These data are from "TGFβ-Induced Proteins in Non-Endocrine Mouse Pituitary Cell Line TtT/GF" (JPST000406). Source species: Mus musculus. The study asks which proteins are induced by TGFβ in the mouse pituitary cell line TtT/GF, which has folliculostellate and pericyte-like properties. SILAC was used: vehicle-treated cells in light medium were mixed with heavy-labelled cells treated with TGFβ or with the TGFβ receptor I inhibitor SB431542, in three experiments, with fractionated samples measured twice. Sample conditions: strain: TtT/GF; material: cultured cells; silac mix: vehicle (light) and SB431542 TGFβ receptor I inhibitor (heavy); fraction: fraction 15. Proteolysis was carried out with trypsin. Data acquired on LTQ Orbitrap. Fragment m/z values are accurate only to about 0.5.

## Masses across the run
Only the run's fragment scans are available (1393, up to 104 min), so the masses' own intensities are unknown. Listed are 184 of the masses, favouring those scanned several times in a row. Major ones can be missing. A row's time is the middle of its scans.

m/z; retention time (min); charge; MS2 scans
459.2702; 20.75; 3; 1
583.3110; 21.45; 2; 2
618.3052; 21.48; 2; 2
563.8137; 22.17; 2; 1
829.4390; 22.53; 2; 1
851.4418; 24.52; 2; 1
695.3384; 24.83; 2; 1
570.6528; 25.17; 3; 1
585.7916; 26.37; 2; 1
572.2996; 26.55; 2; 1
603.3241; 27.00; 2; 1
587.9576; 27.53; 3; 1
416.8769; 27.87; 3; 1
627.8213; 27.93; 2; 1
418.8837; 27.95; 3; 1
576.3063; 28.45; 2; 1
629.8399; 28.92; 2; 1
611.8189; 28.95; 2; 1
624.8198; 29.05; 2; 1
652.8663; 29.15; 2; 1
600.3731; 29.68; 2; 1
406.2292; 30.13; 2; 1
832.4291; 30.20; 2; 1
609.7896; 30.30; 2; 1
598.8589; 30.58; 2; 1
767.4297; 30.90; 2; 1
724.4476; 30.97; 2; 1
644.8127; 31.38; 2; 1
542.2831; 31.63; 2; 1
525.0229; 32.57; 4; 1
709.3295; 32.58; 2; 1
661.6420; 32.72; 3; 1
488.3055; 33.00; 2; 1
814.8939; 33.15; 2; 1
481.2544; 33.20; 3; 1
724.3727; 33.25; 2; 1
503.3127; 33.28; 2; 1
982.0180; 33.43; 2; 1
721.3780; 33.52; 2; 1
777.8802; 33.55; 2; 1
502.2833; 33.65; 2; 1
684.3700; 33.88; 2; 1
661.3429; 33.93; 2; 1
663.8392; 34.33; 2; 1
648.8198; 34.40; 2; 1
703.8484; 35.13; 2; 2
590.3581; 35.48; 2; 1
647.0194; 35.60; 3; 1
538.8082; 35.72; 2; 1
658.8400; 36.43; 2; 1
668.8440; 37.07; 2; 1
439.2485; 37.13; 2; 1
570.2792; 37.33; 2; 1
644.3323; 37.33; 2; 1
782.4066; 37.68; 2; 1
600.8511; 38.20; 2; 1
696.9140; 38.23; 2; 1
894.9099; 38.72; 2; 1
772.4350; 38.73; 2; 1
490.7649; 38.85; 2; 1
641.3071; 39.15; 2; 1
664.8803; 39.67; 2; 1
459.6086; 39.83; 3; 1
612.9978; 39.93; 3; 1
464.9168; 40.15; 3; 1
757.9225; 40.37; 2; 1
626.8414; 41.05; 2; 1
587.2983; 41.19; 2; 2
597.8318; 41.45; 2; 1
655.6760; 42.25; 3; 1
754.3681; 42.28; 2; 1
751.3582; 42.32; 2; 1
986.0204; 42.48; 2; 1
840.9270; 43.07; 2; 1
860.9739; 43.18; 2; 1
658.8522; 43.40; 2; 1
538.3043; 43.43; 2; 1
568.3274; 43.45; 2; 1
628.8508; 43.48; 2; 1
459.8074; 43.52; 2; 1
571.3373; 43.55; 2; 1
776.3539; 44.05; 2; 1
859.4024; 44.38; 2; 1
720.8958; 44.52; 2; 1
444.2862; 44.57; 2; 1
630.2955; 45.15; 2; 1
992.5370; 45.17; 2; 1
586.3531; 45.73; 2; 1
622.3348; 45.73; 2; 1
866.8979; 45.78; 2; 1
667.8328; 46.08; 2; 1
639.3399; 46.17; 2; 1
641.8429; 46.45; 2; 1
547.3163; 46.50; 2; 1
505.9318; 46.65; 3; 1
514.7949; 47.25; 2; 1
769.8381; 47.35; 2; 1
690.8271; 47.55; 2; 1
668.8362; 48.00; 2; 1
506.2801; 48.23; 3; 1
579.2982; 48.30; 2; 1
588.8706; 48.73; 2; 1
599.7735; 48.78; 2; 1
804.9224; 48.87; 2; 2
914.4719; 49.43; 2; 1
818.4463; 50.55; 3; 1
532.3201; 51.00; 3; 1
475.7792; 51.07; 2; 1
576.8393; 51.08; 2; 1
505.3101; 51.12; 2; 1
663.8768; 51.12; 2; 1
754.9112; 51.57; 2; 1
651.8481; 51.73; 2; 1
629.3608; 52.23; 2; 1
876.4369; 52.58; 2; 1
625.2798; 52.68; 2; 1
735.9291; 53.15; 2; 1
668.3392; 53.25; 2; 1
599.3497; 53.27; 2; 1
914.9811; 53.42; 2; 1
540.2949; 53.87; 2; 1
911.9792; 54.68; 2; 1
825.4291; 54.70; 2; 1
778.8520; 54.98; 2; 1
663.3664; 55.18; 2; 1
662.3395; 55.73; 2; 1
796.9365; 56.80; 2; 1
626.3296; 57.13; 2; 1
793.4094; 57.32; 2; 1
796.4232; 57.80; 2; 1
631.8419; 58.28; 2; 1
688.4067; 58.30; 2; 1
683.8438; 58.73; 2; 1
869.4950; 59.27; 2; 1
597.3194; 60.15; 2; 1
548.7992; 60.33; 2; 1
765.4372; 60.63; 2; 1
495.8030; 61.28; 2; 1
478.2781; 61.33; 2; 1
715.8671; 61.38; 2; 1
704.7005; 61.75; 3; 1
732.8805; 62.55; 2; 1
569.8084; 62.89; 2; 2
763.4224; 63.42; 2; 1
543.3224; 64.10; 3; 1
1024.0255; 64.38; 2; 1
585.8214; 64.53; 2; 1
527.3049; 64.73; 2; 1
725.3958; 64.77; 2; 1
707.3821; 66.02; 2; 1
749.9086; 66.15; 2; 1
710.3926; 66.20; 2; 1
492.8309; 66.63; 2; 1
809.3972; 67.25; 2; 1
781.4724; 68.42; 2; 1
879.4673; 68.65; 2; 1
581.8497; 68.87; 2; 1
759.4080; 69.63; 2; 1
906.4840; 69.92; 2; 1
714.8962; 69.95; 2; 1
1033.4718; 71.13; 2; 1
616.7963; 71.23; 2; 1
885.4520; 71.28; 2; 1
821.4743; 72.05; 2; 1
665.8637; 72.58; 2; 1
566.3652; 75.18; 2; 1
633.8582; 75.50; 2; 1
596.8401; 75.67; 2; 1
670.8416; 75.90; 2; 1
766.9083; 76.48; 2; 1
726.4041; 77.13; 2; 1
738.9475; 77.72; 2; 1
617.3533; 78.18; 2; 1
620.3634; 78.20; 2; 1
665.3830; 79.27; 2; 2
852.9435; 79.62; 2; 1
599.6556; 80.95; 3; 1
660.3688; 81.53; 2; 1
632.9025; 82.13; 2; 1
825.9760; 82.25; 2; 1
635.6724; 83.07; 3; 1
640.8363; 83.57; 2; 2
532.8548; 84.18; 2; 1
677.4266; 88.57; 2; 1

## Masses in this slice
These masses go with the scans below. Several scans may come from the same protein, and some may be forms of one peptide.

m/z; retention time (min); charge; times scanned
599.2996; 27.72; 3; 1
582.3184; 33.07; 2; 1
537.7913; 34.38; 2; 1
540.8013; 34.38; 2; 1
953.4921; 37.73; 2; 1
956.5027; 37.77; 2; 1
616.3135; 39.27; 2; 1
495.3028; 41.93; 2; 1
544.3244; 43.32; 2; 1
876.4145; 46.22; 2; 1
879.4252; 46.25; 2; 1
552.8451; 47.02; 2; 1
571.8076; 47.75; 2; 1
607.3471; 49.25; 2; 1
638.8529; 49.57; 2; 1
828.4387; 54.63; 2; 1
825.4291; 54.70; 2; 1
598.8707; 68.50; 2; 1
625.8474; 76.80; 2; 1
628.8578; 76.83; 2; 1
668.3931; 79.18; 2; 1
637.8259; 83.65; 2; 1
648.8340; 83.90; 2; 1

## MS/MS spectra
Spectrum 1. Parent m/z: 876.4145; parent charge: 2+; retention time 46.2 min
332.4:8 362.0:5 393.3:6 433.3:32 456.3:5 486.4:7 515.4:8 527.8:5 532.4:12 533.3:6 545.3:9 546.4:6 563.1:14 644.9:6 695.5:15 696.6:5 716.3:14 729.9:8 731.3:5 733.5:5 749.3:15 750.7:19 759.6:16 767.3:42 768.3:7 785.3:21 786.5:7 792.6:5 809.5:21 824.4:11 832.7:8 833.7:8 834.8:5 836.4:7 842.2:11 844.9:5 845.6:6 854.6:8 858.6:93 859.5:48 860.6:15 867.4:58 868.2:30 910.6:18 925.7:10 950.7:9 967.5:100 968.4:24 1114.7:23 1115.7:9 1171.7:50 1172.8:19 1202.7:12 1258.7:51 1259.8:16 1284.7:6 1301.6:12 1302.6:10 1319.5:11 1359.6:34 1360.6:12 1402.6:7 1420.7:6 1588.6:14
Match: YASATSGFGTNYVTGQK
ID confidence: 99%
Runners-up: none in contention
From: 3-keto-steroid reductase/17-beta-hydroxysteroid dehydrogenase 7 (Hsd17b7, O88736)
Explained peaks:
- y3+, 332.4
- b4+, 393.3
- y4+, 433.3
- y5-NH3+, 515.4
- y5+, 532.4
- y6+, 695.5
- y6+ iso1, 696.6
- y15-H2O++, 750.7
- y15++, 759.6
- b8-H2O+, 767.3
- b8-H2O+ iso1, 768.3
- b8+, 785.3
- b8+ iso1, 786.5
- y7-NH3+, 792.6
- y7+, 809.5
- b9-H2O+, 824.4
- precursor-H2O++, 867.4
- y8+, 910.6
- y9+, 967.5
- y9+ iso1, 968.4
- y10+, 1114.7
- y10+ iso1, 1115.7
- y11+, 1171.7
- y11+ iso1, 1172.8
- b12-H2O+, 1202.7
- y12+, 1258.7
- y12+ iso1, 1259.8
- b13-H2O+, 1301.6
- b13+, 1319.5
- y13+, 1359.6
- y13+ iso1, 1360.6
- b14-H2O+, 1402.6
- b14+, 1420.7

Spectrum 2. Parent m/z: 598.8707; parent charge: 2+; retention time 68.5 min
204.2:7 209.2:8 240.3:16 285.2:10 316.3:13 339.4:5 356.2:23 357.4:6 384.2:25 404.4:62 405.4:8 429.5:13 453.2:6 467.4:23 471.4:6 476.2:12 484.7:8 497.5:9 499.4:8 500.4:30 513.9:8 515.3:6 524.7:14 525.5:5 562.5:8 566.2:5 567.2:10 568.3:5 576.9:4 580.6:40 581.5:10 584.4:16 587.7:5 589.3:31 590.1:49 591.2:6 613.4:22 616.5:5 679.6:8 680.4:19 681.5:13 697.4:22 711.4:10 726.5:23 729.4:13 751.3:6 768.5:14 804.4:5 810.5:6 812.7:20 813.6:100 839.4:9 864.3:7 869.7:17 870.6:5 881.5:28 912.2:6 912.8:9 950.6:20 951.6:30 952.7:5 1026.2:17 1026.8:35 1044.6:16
Match: VANVSLLALYK(+6)
ID confidence: 99%
Runners-up: none in contention
From: Small ribosomal subunit protein uS12 (Rps23, P62267)
Explained peaks:
- b3+, 285.2
- y2+, 316.3
- a4+, 356.2
- b4+, 384.2
- b5-H2O+, 453.2
- b5+, 471.4
- y4+, 500.4
- y9++, 513.9
- b6-H2O+, 566.2
- b6-NH3+, 567.2
- b6-NH3+ iso1, 568.3
- b6+, 584.4
- precursor-H2O++, 590.1
- y5+, 613.4
- b7-NH3+, 680.4
- b7+, 697.4
- y6+, 726.5
- b8+, 768.5
- y7+, 813.6
- b9+, 881.5
- y9+, 1026.8
- b10+, 1044.6

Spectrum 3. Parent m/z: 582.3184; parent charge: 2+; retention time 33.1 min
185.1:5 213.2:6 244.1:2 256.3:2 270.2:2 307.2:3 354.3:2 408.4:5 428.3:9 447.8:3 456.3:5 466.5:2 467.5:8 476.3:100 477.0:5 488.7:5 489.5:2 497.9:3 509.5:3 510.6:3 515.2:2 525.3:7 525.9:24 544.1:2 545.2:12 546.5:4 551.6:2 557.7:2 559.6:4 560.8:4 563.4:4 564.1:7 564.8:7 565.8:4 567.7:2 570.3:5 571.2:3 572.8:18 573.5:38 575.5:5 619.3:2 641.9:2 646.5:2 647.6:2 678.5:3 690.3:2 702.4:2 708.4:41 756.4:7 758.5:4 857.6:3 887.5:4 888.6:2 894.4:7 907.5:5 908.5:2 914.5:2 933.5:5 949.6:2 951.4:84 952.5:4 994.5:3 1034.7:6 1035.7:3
Match: IVGWYHTGPK(+6)
ID confidence: 99%
Runners-up: none in contention
From: 26S proteasome non-ATPase regulatory subunit 7 (Psmd7, P26516)
Explained peaks:
- a2+, 185.1
- b2+, 213.2
- b3+, 270.2
- y3+, 307.2
- y4+, 408.4
- a4+, 428.3
- y7++, 447.8
- b4+, 456.3
- y8++, 476.3
- y9++, 525.9
- y5+, 545.2
- precursor-H2O++, 573.5
- b5+, 619.3
- y6+, 708.4
- b6+, 756.4
- y7+, 894.4
- b8+, 914.5
- y8-H2O+, 933.5
- y8+, 951.4
- y8+ iso1, 952.5

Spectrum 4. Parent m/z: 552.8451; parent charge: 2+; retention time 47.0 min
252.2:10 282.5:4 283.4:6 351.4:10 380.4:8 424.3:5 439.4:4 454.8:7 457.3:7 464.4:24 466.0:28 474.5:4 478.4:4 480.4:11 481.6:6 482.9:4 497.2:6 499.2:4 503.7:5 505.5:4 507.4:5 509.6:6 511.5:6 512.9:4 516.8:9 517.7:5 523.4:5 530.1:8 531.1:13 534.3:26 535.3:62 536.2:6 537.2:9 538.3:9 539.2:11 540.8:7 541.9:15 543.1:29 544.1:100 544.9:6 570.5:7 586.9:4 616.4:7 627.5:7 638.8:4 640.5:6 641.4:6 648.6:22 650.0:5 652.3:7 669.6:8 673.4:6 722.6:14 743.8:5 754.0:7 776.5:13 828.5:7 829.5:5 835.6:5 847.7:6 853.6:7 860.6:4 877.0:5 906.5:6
Match: VGTAQLALVAR(+6)
ID confidence: 99%
Runners-up: none in contention
From: Translation initiation factor eIF2B subunit delta (Eif2b4, Q61749)
Explained peaks:
- y2+, 252.2
- y3+, 351.4
- b5-H2O+, 439.4
- b5+, 457.3
- y4+, 464.4
- y9-H2O++, 466.0
- y5+, 535.3
- y5+ iso1, 536.2
- precursor-H2O++, 544.1
- b6+, 570.5
- b7+, 641.4
- y6+, 648.6
- y7+, 776.5
- b9-H2O+, 835.6
- y8+, 847.7
- b9+, 853.6

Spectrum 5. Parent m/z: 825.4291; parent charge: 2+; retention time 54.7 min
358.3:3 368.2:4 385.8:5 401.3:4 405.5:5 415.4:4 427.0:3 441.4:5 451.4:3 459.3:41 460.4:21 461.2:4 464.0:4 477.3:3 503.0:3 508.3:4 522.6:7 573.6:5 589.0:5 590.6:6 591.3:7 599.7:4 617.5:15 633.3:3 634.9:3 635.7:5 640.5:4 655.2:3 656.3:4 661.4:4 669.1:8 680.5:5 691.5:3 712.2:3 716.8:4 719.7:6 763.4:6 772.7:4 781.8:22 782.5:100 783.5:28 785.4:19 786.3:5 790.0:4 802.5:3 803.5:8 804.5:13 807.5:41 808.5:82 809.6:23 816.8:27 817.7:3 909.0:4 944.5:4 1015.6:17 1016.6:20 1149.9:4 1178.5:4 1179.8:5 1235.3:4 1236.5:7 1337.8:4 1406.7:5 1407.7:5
Match: VLTTGYWPTQSATPK
ID confidence: 90%
Runners-up: none in contention
From: Cullin-3 (Cul3, Q9JLV5)
Explained peaks:
- y9++, 508.3
- b6-H2O+, 617.5
- y12++, 669.1
- b7-H2O+, 803.5
- y9+, 1015.6
- y10+, 1178.5
- b13+, 1406.7
- b13+ iso1, 1407.7

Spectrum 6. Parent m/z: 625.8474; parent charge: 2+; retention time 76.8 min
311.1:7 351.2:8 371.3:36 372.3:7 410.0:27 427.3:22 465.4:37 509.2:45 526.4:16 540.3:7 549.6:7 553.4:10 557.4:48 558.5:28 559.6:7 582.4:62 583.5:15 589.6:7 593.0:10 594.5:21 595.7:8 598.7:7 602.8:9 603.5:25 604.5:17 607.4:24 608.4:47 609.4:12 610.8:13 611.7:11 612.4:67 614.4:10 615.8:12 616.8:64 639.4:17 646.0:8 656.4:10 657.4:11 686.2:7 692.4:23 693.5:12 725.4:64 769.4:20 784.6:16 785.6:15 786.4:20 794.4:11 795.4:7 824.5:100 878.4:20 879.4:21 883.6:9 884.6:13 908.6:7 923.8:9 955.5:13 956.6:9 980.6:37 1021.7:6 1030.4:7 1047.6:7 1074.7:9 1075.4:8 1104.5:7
Match: GNVGVVLFNFGK
ID confidence: 99%
Runners-up: none in contention
From: Deoxyuridine 5'-triphosphate nucleotidohydrolase (Dut, Q9CQ43)
Explained peaks:
- b4-NH3+, 311.1
- y3+, 351.2
- b5+, 427.3
- y4+, 465.4
- b6+, 526.4
- y10++, 540.3
- y5+, 612.4
- precursor-H2O++, 616.8
- b7+, 639.4
- y6+, 725.4
- b8-NH3+, 769.4
- b8+, 786.4
- y7+, 824.5
- b9-NH3+, 883.6
- y9+, 980.6
- b10+, 1047.6

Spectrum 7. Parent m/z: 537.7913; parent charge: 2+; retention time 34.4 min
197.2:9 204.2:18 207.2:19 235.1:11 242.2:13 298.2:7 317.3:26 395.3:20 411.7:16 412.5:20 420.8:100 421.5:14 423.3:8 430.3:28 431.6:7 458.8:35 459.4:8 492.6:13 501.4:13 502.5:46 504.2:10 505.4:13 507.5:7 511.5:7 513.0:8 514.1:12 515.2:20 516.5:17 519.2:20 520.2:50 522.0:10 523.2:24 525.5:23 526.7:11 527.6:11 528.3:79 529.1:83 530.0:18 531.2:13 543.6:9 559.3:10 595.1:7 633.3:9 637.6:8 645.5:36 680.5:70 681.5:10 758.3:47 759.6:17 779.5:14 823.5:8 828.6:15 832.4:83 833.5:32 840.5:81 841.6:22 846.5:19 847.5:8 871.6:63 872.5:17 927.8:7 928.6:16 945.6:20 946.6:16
Match: AYC(cam)HILLGK
ID confidence: 99%
Runners-up: none in contention
From: Protein SGT1 homolog (Sugt1, Q9CX34)
Explained peaks:
- y2+, 204.2
- a2+, 207.2
- b2+, 235.1
- y3+, 317.3
- b3+, 395.3
- y7++, 420.8
- y4+, 430.3
- y8++, 502.5
- precursor-H2O++, 529.1
- y5+, 543.6
- b5+, 645.5
- y6+, 680.5
- y6+ iso1, 681.5
- b6+, 758.3
- y7-NH3+, 823.5
- y7+, 840.5
- y7+ iso1, 841.6
- b7+, 871.6
- b7+ iso1, 872.5
- b8+, 928.6

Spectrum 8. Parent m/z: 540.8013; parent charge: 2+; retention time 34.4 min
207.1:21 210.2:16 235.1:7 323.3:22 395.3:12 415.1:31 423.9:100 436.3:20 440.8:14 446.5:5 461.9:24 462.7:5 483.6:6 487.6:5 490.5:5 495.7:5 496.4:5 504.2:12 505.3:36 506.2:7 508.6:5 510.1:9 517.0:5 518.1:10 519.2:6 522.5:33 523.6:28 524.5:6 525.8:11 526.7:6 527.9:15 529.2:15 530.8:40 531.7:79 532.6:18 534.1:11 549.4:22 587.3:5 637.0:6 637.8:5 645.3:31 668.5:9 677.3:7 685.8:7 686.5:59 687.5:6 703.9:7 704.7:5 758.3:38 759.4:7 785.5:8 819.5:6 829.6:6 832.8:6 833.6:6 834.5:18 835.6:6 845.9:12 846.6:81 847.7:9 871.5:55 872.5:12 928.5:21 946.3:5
Against scan 7, this peptide measures about 6.02 Da heavier. Recurring here: scan 7's b2+, b3+, b5+, b6+, b7+ and b8+. Shifted by that mass: that scan's y2+ to 210.2, y3+ to 323.3, y4+ to 436.3, y5+ to 549.4, y6+ to 686.5.
Match: AYC(cam)HILLGK(+6)
ID confidence: 99%
Runners-up: none in contention
From: Protein SGT1 homolog (Sugt1, Q9CX34)
Explained peaks:
- a2+, 207.1
- y2+, 210.2
- b2+, 235.1
- y3+, 323.3
- b3+, 395.3
- y7++, 423.9
- y4+, 436.3
- y8++, 505.3
- precursor-H2O++, 531.7
- y5+, 549.4
- b5+, 645.3
- y6-H2O+, 668.5
- y6+, 686.5
- y6+ iso1, 687.5
- b6+, 758.3
- b6+ iso1, 759.4
- y7-NH3+, 829.6
- y7+, 846.6
- y7+ iso1, 847.7
- b7+, 871.5
- b7+ iso1, 872.5
- b8+, 928.5

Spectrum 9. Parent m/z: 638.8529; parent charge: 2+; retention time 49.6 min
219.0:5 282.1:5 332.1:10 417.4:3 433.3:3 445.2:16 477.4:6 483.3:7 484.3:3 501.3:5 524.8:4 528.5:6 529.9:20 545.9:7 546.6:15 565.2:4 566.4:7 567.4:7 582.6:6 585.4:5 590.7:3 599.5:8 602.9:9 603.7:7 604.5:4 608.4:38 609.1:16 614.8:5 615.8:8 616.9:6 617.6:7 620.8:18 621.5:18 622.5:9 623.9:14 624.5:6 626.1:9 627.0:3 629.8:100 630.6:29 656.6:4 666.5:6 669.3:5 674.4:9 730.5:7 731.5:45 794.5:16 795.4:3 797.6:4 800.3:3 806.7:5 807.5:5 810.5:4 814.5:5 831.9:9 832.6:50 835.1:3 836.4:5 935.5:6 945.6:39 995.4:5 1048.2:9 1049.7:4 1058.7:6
Match: AFIITGQTYTR(+6)
ID confidence: 99%
Runners-up: none in contention
From: Adenylosuccinate lyase (Adsl, P54822)
Explained peaks:
- y2+, 282.1
- b3+, 332.1
- a4+, 417.4
- y3+ or b4+, 445.2
- y9++, 529.9
- y4+ or b5+, 546.6
- b6-H2O+, 585.4
- precursor-H2O++, 629.8
- y5+, 674.4
- y6+, 731.5
- y7+ or b8+, 832.6
- y8+, 945.6
- y9+, 1058.7

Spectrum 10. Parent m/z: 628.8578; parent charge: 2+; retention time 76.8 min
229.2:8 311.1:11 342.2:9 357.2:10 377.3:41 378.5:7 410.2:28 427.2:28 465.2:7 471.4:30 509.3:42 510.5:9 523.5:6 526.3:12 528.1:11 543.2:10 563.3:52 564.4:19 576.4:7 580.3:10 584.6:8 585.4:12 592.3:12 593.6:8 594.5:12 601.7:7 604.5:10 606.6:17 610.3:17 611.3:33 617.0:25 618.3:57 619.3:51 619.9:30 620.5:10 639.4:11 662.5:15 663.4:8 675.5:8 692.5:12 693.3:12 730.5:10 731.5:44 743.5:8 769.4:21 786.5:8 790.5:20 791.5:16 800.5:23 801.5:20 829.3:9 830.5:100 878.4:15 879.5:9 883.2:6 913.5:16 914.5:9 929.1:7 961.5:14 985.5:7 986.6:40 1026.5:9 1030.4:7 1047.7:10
Compared with scan 6, this peptide measures about 6.02 Da heavier. Shared peaks include scan 6's b5+, b6+, b7+, b8+ and b10+. Shifted by that mass: that scan's y3+ to 357.2, y4+ to 471.4, y5+ to 618.3, y6+ to 731.5, y7+ to 830.5.
Match: GNVGVVLFNFGK(+6)
ID confidence: 99%
Runners-up: none in contention
From: Deoxyuridine 5'-triphosphate nucleotidohydrolase (Dut, Q9CQ43)
Explained peaks:
- b4-NH3+, 311.1
- y3+, 357.2
- b5-NH3+, 410.2
- b5+, 427.2
- y8++, 465.2
- y4+, 471.4
- b6-NH3+, 509.3
- b6-NH3+ iso1, 510.5
- b6+, 526.3
- y5+, 618.3
- precursor-H2O++, 619.9
- b7+, 639.4
- y6+, 731.5
- b8-NH3+, 769.4
- b8+, 786.5
- y7+, 830.5
- y9+, 986.6
- b10+, 1047.7

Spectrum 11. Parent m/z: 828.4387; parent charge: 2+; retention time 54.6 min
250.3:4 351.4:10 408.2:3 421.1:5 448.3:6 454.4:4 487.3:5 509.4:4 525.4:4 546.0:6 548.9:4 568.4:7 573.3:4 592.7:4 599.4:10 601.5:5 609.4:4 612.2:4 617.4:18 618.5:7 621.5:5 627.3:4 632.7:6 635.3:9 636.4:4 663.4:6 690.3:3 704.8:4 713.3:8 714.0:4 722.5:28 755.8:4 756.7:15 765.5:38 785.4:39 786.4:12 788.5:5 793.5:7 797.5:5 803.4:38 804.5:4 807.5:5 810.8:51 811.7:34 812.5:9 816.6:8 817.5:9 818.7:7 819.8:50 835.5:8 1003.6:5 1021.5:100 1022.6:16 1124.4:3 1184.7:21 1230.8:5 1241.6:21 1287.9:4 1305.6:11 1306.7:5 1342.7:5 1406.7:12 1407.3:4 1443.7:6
Against scan 5, the neutral mass is about 6.02 Da heavier. Recurring here: scan 5's b13+. Shifted by that mass: that scan's y9+ to 1021.5, y10+ to 1184.7.
Match: VLTTGYWPTQSATPK(+6)
ID confidence: 99%
Runners-up: none in contention
From: Cullin-3 (Cul3, Q9JLV5)
Explained peaks:
- b5-H2O+, 454.4
- y5+, 509.4
- y10++, 592.7
- b6-H2O+, 617.4
- b6-H2O+ iso1, 618.5
- y11++, 621.5
- b6+, 635.3
- b6+ iso1, 636.4
- y13++, 722.5
- b7-H2O+, 803.4
- b7-H2O+ iso1, 804.5
- y8-H2O+, 817.5
- precursor-H2O++, 819.8
- y8+, 835.5
- y9-H2O+, 1003.6
- y9+, 1021.5
- y9+ iso1, 1022.6
- y10+, 1184.7
- y11+, 1241.6
- b12+, 1305.6
- b12+ iso1, 1306.7
- y12+, 1342.7
- b13+, 1406.7
- y13+, 1443.7

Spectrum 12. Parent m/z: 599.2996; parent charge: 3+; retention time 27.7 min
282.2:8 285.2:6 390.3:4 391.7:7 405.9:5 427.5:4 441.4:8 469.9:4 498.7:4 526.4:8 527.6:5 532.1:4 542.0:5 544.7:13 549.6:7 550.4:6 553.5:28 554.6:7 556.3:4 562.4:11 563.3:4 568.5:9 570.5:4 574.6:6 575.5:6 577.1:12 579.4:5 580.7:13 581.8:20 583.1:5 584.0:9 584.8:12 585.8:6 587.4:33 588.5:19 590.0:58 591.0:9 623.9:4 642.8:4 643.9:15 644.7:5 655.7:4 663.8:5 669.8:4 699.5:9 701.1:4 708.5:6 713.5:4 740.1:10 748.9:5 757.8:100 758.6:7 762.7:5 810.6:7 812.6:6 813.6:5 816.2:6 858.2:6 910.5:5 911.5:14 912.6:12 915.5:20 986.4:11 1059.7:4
Match: FK(+6)VEYHAGGSTQNSMK(+6)
ID confidence: 99%
Runners-up: none in contention
From: Adenosine kinase (Adk, P55264)
Explained peaks:
- b2+, 282.2
- b7++, 441.4
- b8++, 469.9
- b10++, 542.0
- y11-H2O++, 553.5
- y11++, 562.4
- y12++, 643.9
- y13-H2O++, 699.5
- y13++, 708.5
- b13++, 713.5
- y14++, 757.8
- b6+, 810.6
- y9+, 915.5
- y10+, 986.4

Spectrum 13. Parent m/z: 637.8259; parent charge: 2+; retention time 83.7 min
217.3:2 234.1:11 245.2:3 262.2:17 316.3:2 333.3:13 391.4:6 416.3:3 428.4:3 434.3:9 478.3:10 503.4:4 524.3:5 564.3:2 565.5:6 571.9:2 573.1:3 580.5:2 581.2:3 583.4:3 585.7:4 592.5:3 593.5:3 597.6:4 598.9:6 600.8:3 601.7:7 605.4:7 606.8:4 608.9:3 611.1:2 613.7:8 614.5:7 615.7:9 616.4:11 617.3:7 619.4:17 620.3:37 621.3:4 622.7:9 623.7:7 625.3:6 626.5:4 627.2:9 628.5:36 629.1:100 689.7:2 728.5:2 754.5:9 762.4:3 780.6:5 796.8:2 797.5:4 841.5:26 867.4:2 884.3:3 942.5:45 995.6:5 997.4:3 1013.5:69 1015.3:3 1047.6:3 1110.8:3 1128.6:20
Match: NFATSLYSMIK
ID confidence: 99%
Runners-up: none in contention
From: Annexin A5 (Anxa5, P48036)
Explained peaks:
- a2+, 234.1
- b2-NH3+, 245.2
- b2+, 262.2
- b3-NH3+, 316.3
- b3+, 333.3
- y3+, 391.4
- b4-H2O+, 416.3
- b4+, 434.3
- y4+, 478.3
- b5-H2O+, 503.4
- b6-H2O+, 616.4
- precursor-H2O++, 629.1
- y6+, 754.5
- b7+, 797.5
- y7+, 841.5
- b8-NH3+, 867.4
- y8+, 942.5
- y9-H2O+, 995.6
- b9-H2O+, 997.4
- y9+, 1013.5
- b10+, 1128.6

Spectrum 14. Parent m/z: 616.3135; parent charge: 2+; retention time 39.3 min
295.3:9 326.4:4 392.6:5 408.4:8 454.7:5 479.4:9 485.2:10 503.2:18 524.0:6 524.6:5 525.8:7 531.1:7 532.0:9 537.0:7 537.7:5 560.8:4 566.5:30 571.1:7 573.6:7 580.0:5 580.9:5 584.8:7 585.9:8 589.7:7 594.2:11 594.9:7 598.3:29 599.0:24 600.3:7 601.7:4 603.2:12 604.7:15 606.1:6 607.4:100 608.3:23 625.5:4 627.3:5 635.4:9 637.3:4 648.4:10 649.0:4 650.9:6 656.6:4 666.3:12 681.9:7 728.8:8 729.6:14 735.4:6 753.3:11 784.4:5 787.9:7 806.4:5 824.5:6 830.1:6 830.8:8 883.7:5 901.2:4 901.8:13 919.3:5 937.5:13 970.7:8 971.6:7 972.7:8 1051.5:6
Match: GAMAATYSALNR(+6)
ID confidence: 99%
Runners-up: none in contention
From: Ribosomal protein S6 kinase alpha-3 (Rps6ka3, P18654)
Explained peaks:
- y2+, 295.3
- y3+, 408.4
- y4+, 479.4
- b6-H2O+, 485.2
- b6+, 503.2
- y5+, 566.5
- precursor-H2O++, 607.4
- b7-H2O+, 648.4
- b7+, 666.3
- y6+, 729.6
- b8-H2O+, 735.4
- b8+, 753.3
- b9-H2O+, 806.4
- b9+, 824.5
- y7+, 830.8
- y8-H2O+, 883.7
- y8+, 901.8
- b10+, 937.5
- y9+, 972.7
- b11+, 1051.5

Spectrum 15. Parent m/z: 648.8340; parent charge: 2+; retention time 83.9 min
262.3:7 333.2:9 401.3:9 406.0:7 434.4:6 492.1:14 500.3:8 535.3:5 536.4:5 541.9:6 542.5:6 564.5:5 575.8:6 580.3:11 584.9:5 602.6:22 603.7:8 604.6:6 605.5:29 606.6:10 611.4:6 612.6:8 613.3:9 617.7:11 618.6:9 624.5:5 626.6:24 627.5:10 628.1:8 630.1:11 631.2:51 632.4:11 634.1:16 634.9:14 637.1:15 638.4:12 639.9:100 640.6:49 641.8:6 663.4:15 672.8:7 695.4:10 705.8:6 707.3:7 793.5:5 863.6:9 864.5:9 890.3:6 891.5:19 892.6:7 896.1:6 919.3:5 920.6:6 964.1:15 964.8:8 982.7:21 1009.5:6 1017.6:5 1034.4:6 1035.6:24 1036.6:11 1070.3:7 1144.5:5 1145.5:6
Compared with scan 13, the neutral mass is about 22.02 Da heavier. Shared peaks include scan 13's b2+ and b3+. Moved by the same mass: that scan's y4+ to 500.3, y7+ to 863.6, y9+ to 1035.6.
Match: NFATSLYSM(ox)IK(+6)
ID confidence: 98%
Runners-up: none in contention
From: Annexin A5 (Anxa5, P48036)
Explained peaks:
- b2+, 262.3
- b3+, 333.2
- y4+, 500.3
- precursor-H2O++, 639.9
- y5+, 663.4
- y7+, 863.6
- y9-H2O+, 1017.6
- y9+, 1035.6
- y9+ iso1, 1036.6
- b10+, 1144.5

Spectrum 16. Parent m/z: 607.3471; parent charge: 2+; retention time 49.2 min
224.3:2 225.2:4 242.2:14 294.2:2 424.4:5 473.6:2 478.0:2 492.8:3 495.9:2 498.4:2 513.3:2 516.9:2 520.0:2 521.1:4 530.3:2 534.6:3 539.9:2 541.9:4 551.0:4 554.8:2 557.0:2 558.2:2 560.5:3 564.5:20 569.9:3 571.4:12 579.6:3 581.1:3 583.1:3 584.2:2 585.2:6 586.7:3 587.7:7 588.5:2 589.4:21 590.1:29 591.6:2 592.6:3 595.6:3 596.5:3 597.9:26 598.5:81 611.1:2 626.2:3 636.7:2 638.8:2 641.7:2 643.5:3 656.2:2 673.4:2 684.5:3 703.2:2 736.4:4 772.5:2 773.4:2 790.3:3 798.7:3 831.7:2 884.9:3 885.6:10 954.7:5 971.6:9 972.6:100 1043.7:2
Match: LQSSNIFTVAK(+6)
ID confidence: 99%
Runners-up: none in contention
From: AP-1 complex subunit beta-1 (Ap1b1, O35643)
Explained peaks:
- b2-NH3+, 225.2
- b2+, 242.2
- y4+, 424.4
- b5+, 530.3
- y10++, 551.0
- y5+, 571.4
- precursor-H2O++, 598.5
- b6+, 643.5
- y6+, 684.5
- b7-NH3+, 773.4
- y8+, 885.6
- y9-H2O+, 954.7
- y9+, 972.6

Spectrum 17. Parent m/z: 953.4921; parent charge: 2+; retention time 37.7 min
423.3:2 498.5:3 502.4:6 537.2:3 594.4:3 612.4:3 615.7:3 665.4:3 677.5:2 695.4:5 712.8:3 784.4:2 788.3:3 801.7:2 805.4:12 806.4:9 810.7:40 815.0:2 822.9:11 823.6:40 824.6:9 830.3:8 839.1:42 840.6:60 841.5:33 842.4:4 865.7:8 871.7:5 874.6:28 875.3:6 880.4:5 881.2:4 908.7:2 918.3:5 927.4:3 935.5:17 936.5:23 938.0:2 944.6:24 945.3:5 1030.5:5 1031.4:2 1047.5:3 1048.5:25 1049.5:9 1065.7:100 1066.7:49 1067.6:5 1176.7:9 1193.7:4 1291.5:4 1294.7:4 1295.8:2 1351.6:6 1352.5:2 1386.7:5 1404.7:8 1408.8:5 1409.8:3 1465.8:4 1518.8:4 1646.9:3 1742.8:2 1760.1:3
Match: ASAGPGGGGTQPQPQLNQLK
ID confidence: 99%
Runners-up: none in contention
From: Probable ATP-dependent RNA helicase DDX6 (Ddx6, P54823)
Explained peaks:
- b6-H2O+, 423.3
- y4+, 502.4
- b8-H2O+, 537.2
- b9-H2O+, 594.4
- b9+, 612.4
- b10-H2O+, 695.4
- y16++, 810.7
- y7-NH3+ or b11-H2O+, 823.6
- y17++, 839.1
- y7+, 840.6
- y18-H2O++, 865.7
- y18++, 874.6
- y19++, 918.3
- precursor-H2O++, 944.6
- b13-H2O+, 1048.5
- b13-H2O+ iso1, 1049.5
- y9+, 1065.7
- y9+ iso1, 1066.7
- y10-NH3+, 1176.7
- y10+, 1193.7
- y11+, 1294.7
- y11+ iso1, 1295.8
- b16-H2O+, 1386.7
- b16+, 1404.7
- y13+, 1408.8
- y13+ iso1, 1409.8
- y14+, 1465.8
- b17+, 1518.8
- b18+, 1646.9

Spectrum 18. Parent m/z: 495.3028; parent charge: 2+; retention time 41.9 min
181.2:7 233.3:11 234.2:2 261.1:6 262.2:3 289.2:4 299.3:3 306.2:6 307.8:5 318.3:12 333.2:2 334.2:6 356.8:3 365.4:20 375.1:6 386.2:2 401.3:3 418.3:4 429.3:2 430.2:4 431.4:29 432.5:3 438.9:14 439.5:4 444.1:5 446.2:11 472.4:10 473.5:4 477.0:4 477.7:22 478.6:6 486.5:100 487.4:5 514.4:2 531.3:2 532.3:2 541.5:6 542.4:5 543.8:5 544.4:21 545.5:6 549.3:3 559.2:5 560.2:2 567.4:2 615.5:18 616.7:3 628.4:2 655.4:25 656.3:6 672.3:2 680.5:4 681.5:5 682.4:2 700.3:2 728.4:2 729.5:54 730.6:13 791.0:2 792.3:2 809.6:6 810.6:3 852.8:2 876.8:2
Match: LFNAIIHR(+6)
ID confidence: 99%
Runners-up: none in contention
From: Plectin (Plec, Q9QXS1)
Explained peaks:
- y1+, 181.2
- a2+, 233.3
- b2+, 261.1
- y2+, 318.3
- y6++, 365.4
- b4-NH3+, 429.3
- y3+, 431.4
- y3+ iso1, 432.5
- y7++, 438.9
- b4+, 446.2
- precursor-H2O++, 486.5
- b5-H2O+, 541.5
- y4+, 544.4
- y4+ iso1, 545.5
- y5+, 615.5
- y5+ iso1, 616.7
- b6-NH3+, 655.4
- b6-NH3+ iso1, 656.3
- b6+, 672.3
- y6+, 729.5
- y6+ iso1, 730.6
- b7+, 809.6
- b7+ iso1, 810.6

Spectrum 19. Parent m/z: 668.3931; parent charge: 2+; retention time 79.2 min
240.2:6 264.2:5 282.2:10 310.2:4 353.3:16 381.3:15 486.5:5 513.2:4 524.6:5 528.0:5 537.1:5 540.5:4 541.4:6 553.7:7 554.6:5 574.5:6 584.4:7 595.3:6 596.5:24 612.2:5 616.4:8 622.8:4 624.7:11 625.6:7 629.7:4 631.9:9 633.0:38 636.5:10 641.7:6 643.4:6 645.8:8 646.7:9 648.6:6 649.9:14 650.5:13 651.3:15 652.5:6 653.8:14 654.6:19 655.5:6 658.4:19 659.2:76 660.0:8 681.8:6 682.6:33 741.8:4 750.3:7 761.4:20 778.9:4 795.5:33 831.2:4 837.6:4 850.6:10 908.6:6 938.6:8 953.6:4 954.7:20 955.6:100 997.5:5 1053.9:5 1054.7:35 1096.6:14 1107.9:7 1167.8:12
Match: APLVC(cam)LPVFVSK(+6)
ID confidence: 99%
Runners-up: none in contention
From: Ester hydrolase C11orf54 homolog (Q91V76)
Explained peaks:
- y2+, 240.2
- b3-H2O+, 264.2
- b3+, 282.2
- a4+, 353.3
- b4+, 381.3
- y4+, 486.5
- y9++, 528.0
- b5+, 541.4
- y11++, 633.0
- b6-H2O+, 636.5
- b6+, 654.6
- b6+ iso1, 655.5
- precursor-H2O++, 659.2
- y6+, 682.6
- y7+, 795.5
- b8+, 850.6
- y8-NH3+, 938.6
- y8+, 955.6
- y9+, 1054.7
- b10+, 1096.6
- y10+, 1167.8

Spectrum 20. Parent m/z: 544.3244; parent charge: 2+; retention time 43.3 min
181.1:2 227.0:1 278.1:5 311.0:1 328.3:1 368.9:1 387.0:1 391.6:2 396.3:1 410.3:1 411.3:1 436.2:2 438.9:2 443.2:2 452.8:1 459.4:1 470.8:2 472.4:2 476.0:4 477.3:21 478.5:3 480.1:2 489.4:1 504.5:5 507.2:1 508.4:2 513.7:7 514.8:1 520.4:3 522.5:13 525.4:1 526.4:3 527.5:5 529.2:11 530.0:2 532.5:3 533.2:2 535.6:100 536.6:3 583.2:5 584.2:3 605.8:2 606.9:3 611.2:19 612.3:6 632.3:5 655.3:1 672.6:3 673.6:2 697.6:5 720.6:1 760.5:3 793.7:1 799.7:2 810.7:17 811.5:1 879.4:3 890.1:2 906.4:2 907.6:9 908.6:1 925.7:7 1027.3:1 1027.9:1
Match: R(+6)DLLQQFR(+6)
ID confidence: 99%
Runners-up: none in contention
From: Plectin (Plec, Q9QXS1)
Explained peaks:
- y1+, 181.1
- b2+, 278.1
- b4+, 504.5
- precursor-H2O++, 535.6
- b5+, 632.3
- y5+, 697.6
- b6+, 760.5
- y6+, 810.7
- b7+, 907.6
- y7+, 925.7

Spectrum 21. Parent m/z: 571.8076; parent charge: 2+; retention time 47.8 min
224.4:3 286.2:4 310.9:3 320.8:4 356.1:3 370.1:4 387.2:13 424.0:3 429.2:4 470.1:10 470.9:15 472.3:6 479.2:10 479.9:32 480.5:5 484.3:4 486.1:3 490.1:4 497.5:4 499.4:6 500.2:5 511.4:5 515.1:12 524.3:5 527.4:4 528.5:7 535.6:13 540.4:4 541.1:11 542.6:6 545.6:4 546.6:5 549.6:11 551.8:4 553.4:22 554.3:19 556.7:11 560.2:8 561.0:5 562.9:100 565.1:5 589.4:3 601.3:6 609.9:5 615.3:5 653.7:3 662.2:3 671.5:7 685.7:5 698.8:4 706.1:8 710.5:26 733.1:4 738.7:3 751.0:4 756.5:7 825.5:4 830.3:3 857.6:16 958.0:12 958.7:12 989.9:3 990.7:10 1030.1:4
Match: LATFWHYAK(+6)
ID confidence: 99%
Runners-up: none in contention
From: ATP synthase F(0) complex subunit g, mitochondrial (Atp5mg, Q9CPQ8)
Explained peaks:
- y2+, 224.4
- b3+, 286.2
- y3+, 387.2
- y7-H2O++, 470.9
- y7++, 479.9
- y4+, 524.3
- precursor-H2O++, 562.9
- b5-H2O+, 601.3
- y5+, 710.5
- b6+, 756.5
- y6+, 857.6
- y7+, 958.7
- b8+, 990.7

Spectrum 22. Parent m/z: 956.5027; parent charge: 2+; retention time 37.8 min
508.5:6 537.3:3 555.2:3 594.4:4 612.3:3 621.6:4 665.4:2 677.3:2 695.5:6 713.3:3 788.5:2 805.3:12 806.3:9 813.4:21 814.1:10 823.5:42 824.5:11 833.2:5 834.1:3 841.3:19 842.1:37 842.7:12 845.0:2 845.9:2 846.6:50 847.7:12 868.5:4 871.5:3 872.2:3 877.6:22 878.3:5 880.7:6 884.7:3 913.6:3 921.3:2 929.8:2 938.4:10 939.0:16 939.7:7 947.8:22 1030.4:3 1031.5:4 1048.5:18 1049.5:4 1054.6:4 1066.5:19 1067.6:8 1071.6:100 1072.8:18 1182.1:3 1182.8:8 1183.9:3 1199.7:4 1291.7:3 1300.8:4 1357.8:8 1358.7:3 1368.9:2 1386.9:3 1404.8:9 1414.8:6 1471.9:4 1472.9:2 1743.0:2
Compared with scan 17, the neutral mass is about 6.02 Da heavier. The peaks in common include that scan's b9+ and b16+. Shifted by that mass: that scan's y4+ to 508.5, y7+ to 846.6, y9+ to 1071.6, y10+ to 1199.7, y11+ to 1300.8.
Match: ASAGPGGGGTQPQPQLNQLK(+6)
ID confidence: 99%
Runners-up: none in contention
From: Probable ATP-dependent RNA helicase DDX6 (Ddx6, P54823)
Explained peaks:
- y4+, 508.5
- b8-H2O+, 537.3
- b8+, 555.2
- b9-H2O+, 594.4
- b9+, 612.3
- y5+, 621.6
- b10+, 713.3
- y16++ or a11+, 813.4
- b11-H2O+, 823.5
- b11-H2O+ iso1, 824.5
- b11+, 841.3
- y17++, 842.1
- y7+, 846.6
- y7+ iso1, 847.7
- y18++, 877.6
- b12+, 938.4
- precursor-H2O++, 947.8
- b13-H2O+, 1048.5
- y9-NH3+, 1054.6
- b13+, 1066.5
- b13+ iso1, 1067.6
- y9+, 1071.6
- y9+ iso1, 1072.8
- y10+, 1199.7
- b15+, 1291.7
- y11+, 1300.8
- y12+, 1357.8
- y12+ iso1, 1358.7
- b16+, 1404.8
- y13+, 1414.8
- y14+, 1471.9
- y14+ iso1, 1472.9

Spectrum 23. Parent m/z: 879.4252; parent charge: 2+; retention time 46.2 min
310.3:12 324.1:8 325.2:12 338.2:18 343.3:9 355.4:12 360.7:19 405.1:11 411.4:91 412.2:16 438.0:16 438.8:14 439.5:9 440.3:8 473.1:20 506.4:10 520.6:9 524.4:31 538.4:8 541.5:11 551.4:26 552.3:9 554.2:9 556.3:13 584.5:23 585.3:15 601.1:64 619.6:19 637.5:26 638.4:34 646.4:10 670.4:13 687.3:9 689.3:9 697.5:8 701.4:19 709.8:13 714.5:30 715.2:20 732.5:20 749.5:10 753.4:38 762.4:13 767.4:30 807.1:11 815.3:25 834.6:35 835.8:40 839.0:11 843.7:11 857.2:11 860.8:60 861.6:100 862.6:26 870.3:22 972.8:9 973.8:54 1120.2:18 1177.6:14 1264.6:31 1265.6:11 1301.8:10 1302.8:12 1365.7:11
Compared with scan 1, this peptide measures about 6.02 Da heavier. Moved by the same mass: scan 1's y3+ to 338.2, y4+ to 439.5, y5+ to 538.4, y6+ to 701.4, y7+ to 815.3.
Match: YASATSGFGTNYVTGQK(+6)
ID confidence: 99%
Runners-up: none in contention
From: 3-keto-steroid reductase/17-beta-hydroxysteroid dehydrogenase 7 (Hsd17b7, O88736)
Explained peaks:
- y3+, 338.2
- y4+, 439.5
- y5+, 538.4
- b7+, 638.4
- y6+, 701.4
- y15++, 762.4
- b8-H2O+, 767.4
- y7+, 815.3
- precursor-H2O++, 870.3
- y9+, 973.8
- y11+, 1177.6
- y12+, 1264.6
- y12+ iso1, 1265.6
- y13+, 1365.7

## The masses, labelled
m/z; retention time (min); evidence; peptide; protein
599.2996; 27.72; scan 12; FK(+6)VEYHAGGSTQNSMK(+6); Adk
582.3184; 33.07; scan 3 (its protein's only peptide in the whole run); IVGWYHTGPK(+6); Psmd7 (rests on one peptide)
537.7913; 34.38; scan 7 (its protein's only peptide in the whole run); AYC(cam)HILLGK; Sugt1 (rests on one peptide)
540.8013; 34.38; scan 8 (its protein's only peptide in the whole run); AYC(cam)HILLGK(+6); Sugt1 (rests on one peptide)
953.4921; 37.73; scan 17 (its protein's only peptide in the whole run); ASAGPGGGGTQPQPQLNQLK; Ddx6 (rests on one peptide)
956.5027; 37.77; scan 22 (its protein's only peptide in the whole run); ASAGPGGGGTQPQPQLNQLK(+6); Ddx6 (rests on one peptide)
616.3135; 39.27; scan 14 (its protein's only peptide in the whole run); GAMAATYSALNR(+6); Rps6ka3 (rests on one peptide)
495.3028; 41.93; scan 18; LFNAIIHR(+6); Plec
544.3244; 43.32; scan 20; R(+6)DLLQQFR(+6); Plec
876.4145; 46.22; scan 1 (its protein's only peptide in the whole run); YASATSGFGTNYVTGQK; Hsd17b7 (rests on one peptide)
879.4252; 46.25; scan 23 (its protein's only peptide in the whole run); YASATSGFGTNYVTGQK(+6); Hsd17b7 (rests on one peptide)
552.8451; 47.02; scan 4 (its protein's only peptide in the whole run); VGTAQLALVAR(+6); Eif2b4 (rests on one peptide)
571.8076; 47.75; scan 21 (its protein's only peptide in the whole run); LATFWHYAK(+6); Atp5mg (rests on one peptide)
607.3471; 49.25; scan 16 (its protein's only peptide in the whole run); LQSSNIFTVAK(+6); Ap1b1 (rests on one peptide)
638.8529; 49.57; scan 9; AFIITGQTYTR(+6); Adsl
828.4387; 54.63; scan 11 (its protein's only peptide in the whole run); VLTTGYWPTQSATPK(+6); Cul3 (rests on one peptide)
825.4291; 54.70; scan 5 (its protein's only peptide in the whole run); VLTTGYWPTQSATPK; Cul3 (rests on one peptide)
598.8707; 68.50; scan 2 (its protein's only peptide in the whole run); VANVSLLALYK(+6); Rps23 (rests on one peptide)
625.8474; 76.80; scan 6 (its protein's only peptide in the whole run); GNVGVVLFNFGK; Dut (rests on one peptide)
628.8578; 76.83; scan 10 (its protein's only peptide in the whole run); GNVGVVLFNFGK(+6); Dut (rests on one peptide)
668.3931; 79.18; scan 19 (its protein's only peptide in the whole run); APLVC(cam)LPVFVSK(+6); Ester hydrolase C11orf54 homolog (Q91V76) (rests on one peptide)
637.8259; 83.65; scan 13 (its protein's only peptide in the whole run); NFATSLYSMIK; Anxa5 (rests on one peptide)
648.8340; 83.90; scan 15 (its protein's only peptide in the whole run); NFATSLYSM(ox)IK(+6); Anxa5 (rests on one peptide)

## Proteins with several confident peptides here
- Scans 18 and 20: 2 peptides of Plectin (Plec, Q9QXS1). These scans cover residues 340-347 and 3083-3090 of its 4691 residues.